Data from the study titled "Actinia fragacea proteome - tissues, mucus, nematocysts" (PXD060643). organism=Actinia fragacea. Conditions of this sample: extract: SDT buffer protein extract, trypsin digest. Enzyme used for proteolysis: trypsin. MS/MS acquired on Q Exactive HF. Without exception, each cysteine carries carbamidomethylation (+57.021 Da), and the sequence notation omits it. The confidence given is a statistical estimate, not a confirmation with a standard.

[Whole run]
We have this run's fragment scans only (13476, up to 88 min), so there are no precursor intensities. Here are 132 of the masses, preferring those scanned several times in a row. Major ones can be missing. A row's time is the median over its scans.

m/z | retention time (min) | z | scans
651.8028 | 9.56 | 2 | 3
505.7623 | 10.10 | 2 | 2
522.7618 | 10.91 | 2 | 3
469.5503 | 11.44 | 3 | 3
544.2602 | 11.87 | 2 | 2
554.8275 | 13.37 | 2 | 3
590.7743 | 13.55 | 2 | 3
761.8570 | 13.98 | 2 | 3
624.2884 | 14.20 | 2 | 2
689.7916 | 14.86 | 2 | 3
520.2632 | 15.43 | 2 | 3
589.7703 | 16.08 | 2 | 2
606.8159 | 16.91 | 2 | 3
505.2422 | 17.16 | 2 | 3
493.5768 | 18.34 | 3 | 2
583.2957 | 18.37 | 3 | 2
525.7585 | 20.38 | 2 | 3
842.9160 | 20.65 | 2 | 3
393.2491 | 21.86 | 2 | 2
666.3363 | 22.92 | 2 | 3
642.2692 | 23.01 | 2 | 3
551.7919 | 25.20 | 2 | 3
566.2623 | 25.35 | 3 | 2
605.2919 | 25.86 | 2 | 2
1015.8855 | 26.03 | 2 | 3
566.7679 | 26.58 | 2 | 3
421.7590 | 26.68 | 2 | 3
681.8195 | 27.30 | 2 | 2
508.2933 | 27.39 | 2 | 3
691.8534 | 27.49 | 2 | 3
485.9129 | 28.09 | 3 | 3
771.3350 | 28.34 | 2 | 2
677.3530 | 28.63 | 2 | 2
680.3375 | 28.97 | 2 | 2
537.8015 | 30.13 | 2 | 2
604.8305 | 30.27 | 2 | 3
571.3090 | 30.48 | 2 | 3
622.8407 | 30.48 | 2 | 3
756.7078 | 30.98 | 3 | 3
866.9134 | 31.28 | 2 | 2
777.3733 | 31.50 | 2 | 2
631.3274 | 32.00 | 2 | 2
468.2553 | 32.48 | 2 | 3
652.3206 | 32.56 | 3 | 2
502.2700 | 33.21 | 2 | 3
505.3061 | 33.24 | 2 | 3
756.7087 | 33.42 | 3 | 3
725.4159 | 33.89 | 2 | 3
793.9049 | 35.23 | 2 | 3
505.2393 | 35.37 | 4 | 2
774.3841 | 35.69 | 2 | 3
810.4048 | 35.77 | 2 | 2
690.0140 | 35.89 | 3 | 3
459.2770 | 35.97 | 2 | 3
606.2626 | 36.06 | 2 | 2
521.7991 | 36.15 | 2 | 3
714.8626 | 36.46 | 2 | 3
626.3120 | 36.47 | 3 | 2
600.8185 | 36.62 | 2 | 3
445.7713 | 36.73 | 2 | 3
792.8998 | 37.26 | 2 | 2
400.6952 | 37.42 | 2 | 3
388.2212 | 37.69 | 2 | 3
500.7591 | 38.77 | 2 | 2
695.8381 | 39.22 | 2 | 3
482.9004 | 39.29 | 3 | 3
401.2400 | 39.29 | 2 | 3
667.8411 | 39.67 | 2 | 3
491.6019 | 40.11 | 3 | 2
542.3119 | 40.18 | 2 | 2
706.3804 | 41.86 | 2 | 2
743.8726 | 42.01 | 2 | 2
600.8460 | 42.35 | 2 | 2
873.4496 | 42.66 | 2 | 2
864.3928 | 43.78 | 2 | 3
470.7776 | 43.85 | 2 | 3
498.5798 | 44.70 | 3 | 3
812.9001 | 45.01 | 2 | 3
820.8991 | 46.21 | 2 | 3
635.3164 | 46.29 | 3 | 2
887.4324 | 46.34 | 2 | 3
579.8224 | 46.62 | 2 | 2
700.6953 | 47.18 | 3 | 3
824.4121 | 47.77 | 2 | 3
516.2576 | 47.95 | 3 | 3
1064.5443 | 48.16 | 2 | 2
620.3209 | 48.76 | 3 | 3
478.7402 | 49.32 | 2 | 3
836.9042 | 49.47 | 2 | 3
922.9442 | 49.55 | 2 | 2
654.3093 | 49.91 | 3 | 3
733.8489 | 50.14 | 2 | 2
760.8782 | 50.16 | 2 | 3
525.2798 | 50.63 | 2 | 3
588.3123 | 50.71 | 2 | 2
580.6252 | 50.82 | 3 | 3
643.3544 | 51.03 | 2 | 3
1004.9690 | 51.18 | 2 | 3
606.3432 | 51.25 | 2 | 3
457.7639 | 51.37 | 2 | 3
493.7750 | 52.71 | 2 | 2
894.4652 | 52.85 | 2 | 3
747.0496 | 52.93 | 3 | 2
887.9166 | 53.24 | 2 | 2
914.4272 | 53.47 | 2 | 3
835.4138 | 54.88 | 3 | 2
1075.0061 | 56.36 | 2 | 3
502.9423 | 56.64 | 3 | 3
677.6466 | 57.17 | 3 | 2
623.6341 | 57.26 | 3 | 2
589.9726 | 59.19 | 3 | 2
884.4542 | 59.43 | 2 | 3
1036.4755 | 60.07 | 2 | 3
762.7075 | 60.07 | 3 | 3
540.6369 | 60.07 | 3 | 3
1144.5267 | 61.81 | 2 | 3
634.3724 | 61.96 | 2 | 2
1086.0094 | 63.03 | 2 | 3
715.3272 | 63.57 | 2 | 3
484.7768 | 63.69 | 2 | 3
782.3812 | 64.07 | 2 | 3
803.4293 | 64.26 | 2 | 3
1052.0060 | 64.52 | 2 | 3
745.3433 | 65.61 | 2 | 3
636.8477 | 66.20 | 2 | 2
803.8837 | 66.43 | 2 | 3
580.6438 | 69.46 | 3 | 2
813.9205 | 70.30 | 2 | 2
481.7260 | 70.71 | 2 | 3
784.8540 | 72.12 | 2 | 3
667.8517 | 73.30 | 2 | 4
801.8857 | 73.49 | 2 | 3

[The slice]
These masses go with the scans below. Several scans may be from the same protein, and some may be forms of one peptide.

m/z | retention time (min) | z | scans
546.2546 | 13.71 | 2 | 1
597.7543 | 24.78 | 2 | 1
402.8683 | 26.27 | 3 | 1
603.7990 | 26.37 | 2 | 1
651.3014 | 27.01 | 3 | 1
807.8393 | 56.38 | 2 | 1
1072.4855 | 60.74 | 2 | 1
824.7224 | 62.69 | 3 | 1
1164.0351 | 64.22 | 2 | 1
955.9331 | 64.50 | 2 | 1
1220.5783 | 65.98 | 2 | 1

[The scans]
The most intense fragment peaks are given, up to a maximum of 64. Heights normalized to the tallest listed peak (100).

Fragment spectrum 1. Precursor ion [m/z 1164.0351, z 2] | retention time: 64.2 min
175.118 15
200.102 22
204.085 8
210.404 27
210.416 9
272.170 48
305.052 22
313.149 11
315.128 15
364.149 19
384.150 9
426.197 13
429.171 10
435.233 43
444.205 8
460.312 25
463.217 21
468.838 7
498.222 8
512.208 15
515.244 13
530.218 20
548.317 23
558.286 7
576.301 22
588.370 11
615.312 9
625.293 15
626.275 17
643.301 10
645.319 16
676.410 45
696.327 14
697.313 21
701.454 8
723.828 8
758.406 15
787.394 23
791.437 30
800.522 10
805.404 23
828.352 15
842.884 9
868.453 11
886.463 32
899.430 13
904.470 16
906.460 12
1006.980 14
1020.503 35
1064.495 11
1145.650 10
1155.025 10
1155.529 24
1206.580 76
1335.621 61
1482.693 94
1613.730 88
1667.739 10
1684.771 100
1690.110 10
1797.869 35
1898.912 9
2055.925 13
Ranking:
- AQDNTLAMFEWNDDKLYPR: good, 90%
Protein: Acidic mammalian chitinase-like (LOC116307680, A0A6P8J1N3, Actinia tenebrosa)
Fragment matches: 175.118 y1, 272.170 y2, 435.233 y3, 548.317 y4, 676.410 y5, 791.437 y6, 906.460 y7, 1020.503 y8, 1206.580 y9, 1335.621 y10, 1482.693 y11, 1613.730 y12, 1684.771 y13, 842.884 y13^2, 1797.869 y14, 899.430 y14^2, 1898.912 y15, 1006.980 y16^2, 1064.495 y17^2, 200.102 b2, 315.128 b3, 429.171 b4, 530.218 b5, 643.301 b6, 1667.739 y13-NH3, 512.208 b5-H2O, 625.293 b6-H2O, 626.275 b6-NH3, 696.327 b7-H2O, 697.313 b7-NH3, 828.352 b8-NH3, 1155.025 parent-H2O^2, 1155.529 parent-NH3^2, 444.205 internal DNTL

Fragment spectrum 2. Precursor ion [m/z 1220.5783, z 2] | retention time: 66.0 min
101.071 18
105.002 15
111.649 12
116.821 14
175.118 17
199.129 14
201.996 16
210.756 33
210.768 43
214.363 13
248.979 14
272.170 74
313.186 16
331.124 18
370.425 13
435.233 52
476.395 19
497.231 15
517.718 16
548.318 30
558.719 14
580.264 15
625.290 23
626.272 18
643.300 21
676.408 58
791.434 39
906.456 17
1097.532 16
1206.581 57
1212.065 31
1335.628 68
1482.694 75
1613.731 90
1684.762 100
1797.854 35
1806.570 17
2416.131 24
Relative to scan 1, the neutral mass is about 113.09 Da heavier. Shared peaks include scan 1's y6, y7, y9, y10, y11, y12, y13 and y14. Shifted by that mass: scan 1's b2 to 313.186 (b3 here), b5 to 643.300 (b6 here).
Ranking:
- IAQDNTLAMFEWNDDKLYPR: firm, 99%
Protein: Acidic mammalian chitinase-like (LOC116307680, A0A6P8J1N3, Actinia tenebrosa)
Fragment matches: 175.118 y1, 272.170 y2, 435.233 y3, 548.318 y4, 676.408 y5, 791.434 y6, 906.456 y7, 1206.581 y9, 1335.628 y10, 1482.694 y11, 1613.731 y12, 1684.762 y13, 1797.854 y14, 313.186 b3, 643.300 b6, 625.290 b6-H2O, 626.272 b6-NH3, 1212.065 parent-NH3^2, 331.124 internal DNT, 101.071 imm. Q

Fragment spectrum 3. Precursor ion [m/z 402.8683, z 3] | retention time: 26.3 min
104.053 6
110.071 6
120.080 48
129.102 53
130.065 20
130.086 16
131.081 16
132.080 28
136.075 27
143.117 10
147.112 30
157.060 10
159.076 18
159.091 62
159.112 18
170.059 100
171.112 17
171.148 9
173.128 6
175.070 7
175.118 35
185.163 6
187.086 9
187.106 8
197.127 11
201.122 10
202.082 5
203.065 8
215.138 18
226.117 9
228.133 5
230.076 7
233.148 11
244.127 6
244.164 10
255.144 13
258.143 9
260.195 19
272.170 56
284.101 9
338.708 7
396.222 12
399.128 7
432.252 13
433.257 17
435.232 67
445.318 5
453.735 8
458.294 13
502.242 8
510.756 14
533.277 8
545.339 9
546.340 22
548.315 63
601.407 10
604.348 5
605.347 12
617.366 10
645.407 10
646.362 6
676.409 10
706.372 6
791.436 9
Against scan 1, the neutral mass is about 1120.47 Da lighter. Shared peaks include that scan's y1, y2, y3, y4, y5 and y6.
Ranking:
- WNDDKLYPR: firm, 99%
Protein: Acidic mammalian chitinase-like (LOC116307680, A0A6P8J1N3, Actinia tenebrosa)
Fragment matches: 175.118 y1, 272.170 y2, 435.232 y3, 548.315 y4, 676.409 y5, 338.708 y5^2, 791.436 y6, 396.222 y6^2, 453.735 y7^2, 510.756 y8^2, 255.144 y2-NH3, 502.242 y8-NH3^2, 284.101 b2-NH3, 399.128 b3-NH3, 136.075 imm. Y, 159.091 imm. W

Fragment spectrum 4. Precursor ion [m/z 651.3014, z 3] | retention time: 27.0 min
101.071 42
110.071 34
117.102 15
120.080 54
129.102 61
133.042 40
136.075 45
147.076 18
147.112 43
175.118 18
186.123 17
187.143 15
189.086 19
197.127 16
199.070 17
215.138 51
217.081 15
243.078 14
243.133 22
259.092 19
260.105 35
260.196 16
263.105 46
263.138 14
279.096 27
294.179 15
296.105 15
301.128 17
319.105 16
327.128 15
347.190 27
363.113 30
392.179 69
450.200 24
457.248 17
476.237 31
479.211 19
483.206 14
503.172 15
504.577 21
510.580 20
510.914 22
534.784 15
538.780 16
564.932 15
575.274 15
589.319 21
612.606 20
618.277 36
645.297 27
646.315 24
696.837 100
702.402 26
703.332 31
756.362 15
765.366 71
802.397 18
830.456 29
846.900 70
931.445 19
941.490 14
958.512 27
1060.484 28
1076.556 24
Ranking:
- VCYHTNWSQYRPGAGR: good, 90%
Protein: Acidic mammalian chitinase-like (LOC116307680, A0A6P8J1N3, Actinia tenebrosa)
Fragment matches: 175.118 y1, 457.248 y5, 646.315 y11^2, 696.837 y12^2, 765.366 y13^2, 510.580 y13^3, 846.900 y14^2, 564.932 y14^3, 618.277 y15^3, 260.105 b2, 756.362 y13-H2O^2, 645.297 parent-H2O^3, 101.071 imm. Q, 110.071 imm. H, 133.042 imm. C(cam), 136.075 imm. Y, 510.914 y13^3 isotope

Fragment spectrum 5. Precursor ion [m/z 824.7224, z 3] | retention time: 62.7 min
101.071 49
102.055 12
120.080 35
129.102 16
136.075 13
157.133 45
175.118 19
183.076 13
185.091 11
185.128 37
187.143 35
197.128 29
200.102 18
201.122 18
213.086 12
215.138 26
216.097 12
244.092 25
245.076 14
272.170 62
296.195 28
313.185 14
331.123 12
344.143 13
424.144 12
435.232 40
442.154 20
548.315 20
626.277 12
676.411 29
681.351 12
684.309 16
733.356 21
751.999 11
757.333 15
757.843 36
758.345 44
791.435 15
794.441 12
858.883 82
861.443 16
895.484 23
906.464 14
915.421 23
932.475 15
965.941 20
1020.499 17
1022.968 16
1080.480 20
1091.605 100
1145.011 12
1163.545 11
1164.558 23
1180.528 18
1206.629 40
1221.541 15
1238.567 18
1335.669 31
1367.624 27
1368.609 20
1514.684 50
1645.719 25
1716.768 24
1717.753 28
Against scan 2, this peptide measures about 32.00 Da heavier. The peaks in common include scan 2's b3, y1, y2, y3, y4, y5, y6 and y7. Shifted by that mass: scan 2's y9 to 1238.567, y10 to 1367.624, y11 to 1514.684, y12 to 1645.719, y13 to 1716.768.
Ranking:
- IAQDNTLAMFEW[+31.9898]NDDKLYPR: good, 90%
Protein: Acidic mammalian chitinase-like (LOC116307680, A0A6P8J1N3, Actinia tenebrosa)
Fragment matches: 175.118 y1, 272.170 y2, 435.232 y3, 548.315 y4, 676.411 y5, 791.435 y6, 906.464 y7, 1020.499 y8, 1238.567 y9, 1367.624 y10, 684.309 y10^2, 1514.684 y11, 757.843 y11^2, 1645.719 y12, 1716.768 y13, 858.883 y13^2, 915.421 y14^2, 965.941 y15^2, 1022.968 y16^2, 1080.480 y17^2, 185.128 b2, 313.185 b3, 1221.541 y9-NH3, 626.277 b6-NH3, 157.133 a2, 187.143 internal TL-CO, 197.128 internal TL-H2O, 200.102 internal AQ, 215.138 internal TL, 216.097 internal NT, 244.092 internal QD, 331.123 internal DNT, 101.071 imm. Q, 102.055 imm. E, 120.080 imm. F, 136.075 imm. Y, 758.345 y11^2 isotope

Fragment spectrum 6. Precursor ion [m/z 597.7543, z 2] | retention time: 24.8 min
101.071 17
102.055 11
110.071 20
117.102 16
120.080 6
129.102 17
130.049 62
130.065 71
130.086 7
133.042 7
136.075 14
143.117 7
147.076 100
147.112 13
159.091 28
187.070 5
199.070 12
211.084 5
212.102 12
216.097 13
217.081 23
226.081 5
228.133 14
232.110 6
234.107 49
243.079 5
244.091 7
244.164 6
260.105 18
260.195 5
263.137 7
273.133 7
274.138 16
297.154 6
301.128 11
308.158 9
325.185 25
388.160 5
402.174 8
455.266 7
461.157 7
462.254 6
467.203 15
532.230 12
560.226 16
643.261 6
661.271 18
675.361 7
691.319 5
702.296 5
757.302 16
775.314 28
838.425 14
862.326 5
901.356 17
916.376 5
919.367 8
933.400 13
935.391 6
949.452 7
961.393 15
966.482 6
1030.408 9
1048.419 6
Ranking:
- VCYHTNWSQ: firm, 99%
Protein: Acidic mammalian chitinase-like (LOC116307680, A0A6P8J1N3, Actinia tenebrosa)
Fragment matches: 147.076 y1, 234.107 y2, 935.391 y7, 260.105 b2, 560.226 b4, 661.271 b5, 775.314 b6, 388.160 b6^2, 961.393 b7, 1048.419 b8, 130.049 y1-NH3, 216.097 y2-H2O, 217.081 y2-NH3, 402.174 y3-H2O, 643.261 b5-H2O, 757.302 b6-H2O, 1030.408 b8-H2O, 232.110 a2, 532.230 a4, 933.400 a7, 273.133 internal YH-CO, 301.128 internal YH, 461.157 internal CYH, 101.071 imm. Q, 110.071 imm. H, 133.042 imm. C(cam), 136.075 imm. Y, 159.091 imm. W

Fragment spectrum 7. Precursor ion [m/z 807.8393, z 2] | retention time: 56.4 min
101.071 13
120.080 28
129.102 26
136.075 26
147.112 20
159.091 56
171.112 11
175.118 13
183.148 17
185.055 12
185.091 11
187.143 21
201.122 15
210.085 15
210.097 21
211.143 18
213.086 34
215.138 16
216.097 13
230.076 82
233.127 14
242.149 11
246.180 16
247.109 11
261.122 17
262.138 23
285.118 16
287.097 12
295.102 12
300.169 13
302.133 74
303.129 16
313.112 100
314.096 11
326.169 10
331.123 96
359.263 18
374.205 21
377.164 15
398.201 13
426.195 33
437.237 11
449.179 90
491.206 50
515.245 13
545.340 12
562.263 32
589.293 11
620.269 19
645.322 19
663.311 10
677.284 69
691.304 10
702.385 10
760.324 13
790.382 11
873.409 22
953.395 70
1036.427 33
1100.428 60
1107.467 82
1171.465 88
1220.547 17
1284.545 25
Ranking:
- DNTLAM[+15.9949]FEWNDDK: firm, 99%
Protein: Acidic mammalian chitinase-like (LOC116307680, A0A6P8J1N3, Actinia tenebrosa)
Fragment matches: 147.112 y1, 262.138 y2, 377.164 y3, 491.206 y4, 677.284 y5, 953.395 y7, 1100.428 y8, 1171.465 y9, 1284.545 y10, 230.076 b2, 331.123 b3, 515.245 b5, 129.102 y1-H2O, 1036.427 y8-CH4SO, 1107.467 y9-CH4SO, 1220.547 y10-CH4SO, 313.112 b3-H2O, 314.096 b3-NH3, 426.195 b4-H2O, 303.129 a3, 187.143 internal TL-CO, 215.138 internal TL, 216.097 internal NT, 120.080 imm. F, 159.091 imm. W

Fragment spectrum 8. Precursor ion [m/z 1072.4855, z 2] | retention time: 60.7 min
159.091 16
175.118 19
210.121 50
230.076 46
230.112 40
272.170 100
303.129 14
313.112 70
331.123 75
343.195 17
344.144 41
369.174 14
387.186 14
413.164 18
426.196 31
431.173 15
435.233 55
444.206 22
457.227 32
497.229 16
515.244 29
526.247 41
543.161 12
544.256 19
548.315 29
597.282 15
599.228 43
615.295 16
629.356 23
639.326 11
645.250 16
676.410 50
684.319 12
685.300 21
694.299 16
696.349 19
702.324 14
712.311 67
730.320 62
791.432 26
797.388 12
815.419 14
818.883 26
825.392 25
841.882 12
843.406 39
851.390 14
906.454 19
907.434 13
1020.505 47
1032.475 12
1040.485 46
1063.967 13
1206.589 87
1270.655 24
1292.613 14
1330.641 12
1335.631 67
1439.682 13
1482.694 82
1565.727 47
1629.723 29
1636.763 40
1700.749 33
Compared with scan 7, this peptide measures about 529.29 Da heavier. Recurring here: that scan's b2, b3 and b5. Shifted by that mass: that scan's y1 to 676.410 (y5 here), y2 to 791.432 (y6 here), y3 to 906.454 (y7 here), y4 to 1020.505 (y8 here), y5 to 1206.589 (y9 here).
Ranking:
- DNTLAM[+15.9949]FEWNDDKLYPR: good, 90%
Protein: Acidic mammalian chitinase-like (LOC116307680, A0A6P8J1N3, Actinia tenebrosa)
Fragment matches: 175.118 y1, 272.170 y2, 435.233 y3, 548.315 y4, 676.410 y5, 791.432 y6, 906.454 y7, 1020.505 y8, 1206.589 y9, 1335.631 y10, 1482.694 y11, 1629.723 y12, 1700.749 y13, 907.434 y14^2, 230.076 b2, 331.123 b3, 444.206 b4, 515.244 b5, 1565.727 y12-CH4SO, 1636.763 y13-CH4SO, 841.882 y13-H2O^2, 313.112 b3-H2O, 426.196 b4-H2O, 497.229 b5-H2O, 645.250 b6-NH3, 303.129 a3, 1040.485 parent-CH4SO^2, 1063.967 parent-NH3^2, 159.091 imm. W

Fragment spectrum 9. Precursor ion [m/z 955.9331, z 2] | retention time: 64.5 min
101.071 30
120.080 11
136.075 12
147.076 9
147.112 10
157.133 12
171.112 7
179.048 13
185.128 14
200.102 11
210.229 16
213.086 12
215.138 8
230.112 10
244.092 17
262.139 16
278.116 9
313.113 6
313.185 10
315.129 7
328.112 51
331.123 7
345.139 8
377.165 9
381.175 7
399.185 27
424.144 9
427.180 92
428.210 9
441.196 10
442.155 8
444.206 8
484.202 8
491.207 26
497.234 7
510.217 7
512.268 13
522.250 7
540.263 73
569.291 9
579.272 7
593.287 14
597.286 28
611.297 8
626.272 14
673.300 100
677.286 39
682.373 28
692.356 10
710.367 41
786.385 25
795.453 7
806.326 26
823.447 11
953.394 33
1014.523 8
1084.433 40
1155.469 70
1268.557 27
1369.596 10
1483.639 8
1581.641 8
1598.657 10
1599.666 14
Against scan 2, this peptide measures about 529.29 Da lighter. Recurring here: that scan's b3. Shifted by that mass: scan 2's y5 to 147.112 (y1 here), y6 to 262.139 (y2 here), y7 to 377.165 (y3 here), y9 to 677.286 (y5 here), y10 to 806.326 (y6 here).
Ranking:
- IAQDNTLAMFEWNDDK: firm, 99%
Protein: Acidic mammalian chitinase-like (LOC116307680, A0A6P8J1N3, Actinia tenebrosa)
Fragment matches: 147.112 y1, 262.139 y2, 377.165 y3, 491.207 y4, 677.286 y5, 806.326 y6, 953.394 y7, 1084.433 y8, 1155.469 y9, 1268.557 y10, 1369.596 y11, 1483.639 y12, 1598.657 y13, 185.128 b2, 313.185 b3, 428.210 b4, 1581.641 y13-NH3, 626.272 b6-NH3, 157.133 a2, 313.113 internal DNT-H2O, 315.129 internal AQD, 331.123 internal DNT, 444.206 internal DNTL, 101.071 imm. Q, 120.080 imm. F, 1599.666 y13 isotope

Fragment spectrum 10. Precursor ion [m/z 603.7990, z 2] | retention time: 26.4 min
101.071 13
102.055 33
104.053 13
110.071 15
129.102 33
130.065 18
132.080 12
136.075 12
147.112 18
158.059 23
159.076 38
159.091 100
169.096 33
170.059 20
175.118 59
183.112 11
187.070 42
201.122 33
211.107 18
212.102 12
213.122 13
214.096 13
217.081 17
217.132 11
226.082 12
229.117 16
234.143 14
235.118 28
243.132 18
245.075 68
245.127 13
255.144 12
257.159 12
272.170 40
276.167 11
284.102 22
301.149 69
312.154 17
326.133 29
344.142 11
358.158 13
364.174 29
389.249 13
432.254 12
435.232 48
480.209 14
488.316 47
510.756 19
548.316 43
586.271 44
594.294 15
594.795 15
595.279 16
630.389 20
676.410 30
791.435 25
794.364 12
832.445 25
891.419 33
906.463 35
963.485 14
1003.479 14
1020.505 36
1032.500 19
The same neutral mass as scan 3, in a different charge state and at about the same time. Shared peaks include scan 3's y1, y2, y3, y4, y5, y6 and y8^2.
Ranking:
- WNDDKLYPR: firm, 99%
Protein: Acidic mammalian chitinase-like (LOC116307680, A0A6P8J1N3, Actinia tenebrosa)
Fragment matches: 175.118 y1, 272.170 y2, 435.232 y3, 548.316 y4, 676.410 y5, 791.435 y6, 906.463 y7, 1020.505 y8, 510.756 y8^2, 255.144 y2-NH3, 1003.479 y8-NH3, 284.102 b2-NH3, 594.795 parent-H2O^2, 595.279 parent-NH3^2, 136.075 imm. Y, 159.091 imm. W

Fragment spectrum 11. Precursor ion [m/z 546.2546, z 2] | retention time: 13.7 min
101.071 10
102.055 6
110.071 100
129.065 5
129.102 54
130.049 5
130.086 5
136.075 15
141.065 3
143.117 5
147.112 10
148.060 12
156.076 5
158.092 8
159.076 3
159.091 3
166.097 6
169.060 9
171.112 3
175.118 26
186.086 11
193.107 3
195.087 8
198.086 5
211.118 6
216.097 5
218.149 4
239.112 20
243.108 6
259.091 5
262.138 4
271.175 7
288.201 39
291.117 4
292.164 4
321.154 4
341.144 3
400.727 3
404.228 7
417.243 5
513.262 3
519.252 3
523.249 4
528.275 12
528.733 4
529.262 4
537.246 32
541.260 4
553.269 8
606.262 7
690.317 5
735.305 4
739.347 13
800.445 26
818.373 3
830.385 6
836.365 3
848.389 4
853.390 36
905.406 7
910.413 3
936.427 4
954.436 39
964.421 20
Ranking:
- HTNWSQYR: firm, 99%
Protein: Acidic mammalian chitinase-like (LOC116307680, A0A6P8J1N3, Actinia tenebrosa)
Fragment matches: 175.118 y1, 553.269 y4, 739.347 y5, 853.390 y6, 954.436 y7, 239.112 b2, 158.092 y1-NH3, 321.154 y2-NH3, 836.365 y6-NH3, 936.427 y7-H2O, 211.118 a2, 537.246 parent-H2O^2, 198.086 internal TN-H2O, 216.097 internal TN, 101.071 imm. Q, 110.071 imm. H, 136.075 imm. Y, 159.091 imm. W

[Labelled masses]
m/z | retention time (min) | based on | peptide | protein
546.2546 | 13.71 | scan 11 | HTNWSQYR | Acidic mammalian chitinase-like (A0A6P8J1N3)
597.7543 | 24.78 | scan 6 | VCYHTNWSQ | Acidic mammalian chitinase-like (A0A6P8J1N3)
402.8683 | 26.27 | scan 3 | WNDDKLYPR | Acidic mammalian chitinase-like (A0A6P8J1N3)
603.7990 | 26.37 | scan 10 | WNDDKLYPR | Acidic mammalian chitinase-like (A0A6P8J1N3)
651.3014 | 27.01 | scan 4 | VCYHTNWSQYRPGAGR | Acidic mammalian chitinase-like (A0A6P8J1N3)
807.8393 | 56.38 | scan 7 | DNTLAM[+15.9949]FEWNDDK | Acidic mammalian chitinase-like (A0A6P8J1N3)
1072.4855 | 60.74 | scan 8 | DNTLAM[+15.9949]FEWNDDKLYPR | Acidic mammalian chitinase-like (A0A6P8J1N3)
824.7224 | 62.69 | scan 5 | IAQDNTLAMFEW[+31.9898]NDDKLYPR | Acidic mammalian chitinase-like (A0A6P8J1N3)
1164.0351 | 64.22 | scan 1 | AQDNTLAMFEWNDDKLYPR | Acidic mammalian chitinase-like (A0A6P8J1N3)
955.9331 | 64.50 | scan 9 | IAQDNTLAMFEWNDDK | Acidic mammalian chitinase-like (A0A6P8J1N3)
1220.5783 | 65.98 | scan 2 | IAQDNTLAMFEWNDDKLYPR | Acidic mammalian chitinase-like (A0A6P8J1N3)

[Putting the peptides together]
- Scans 1, 2, 3, 4, 5, 6, 7, 8, 9, 10 and 11: 9 peptides of Acidic mammalian chitinase-like (LOC116307680, A0A6P8J1N3, Actinia tenebrosa). These scans cover residues 22-37 and 58-77 of its 453 residues.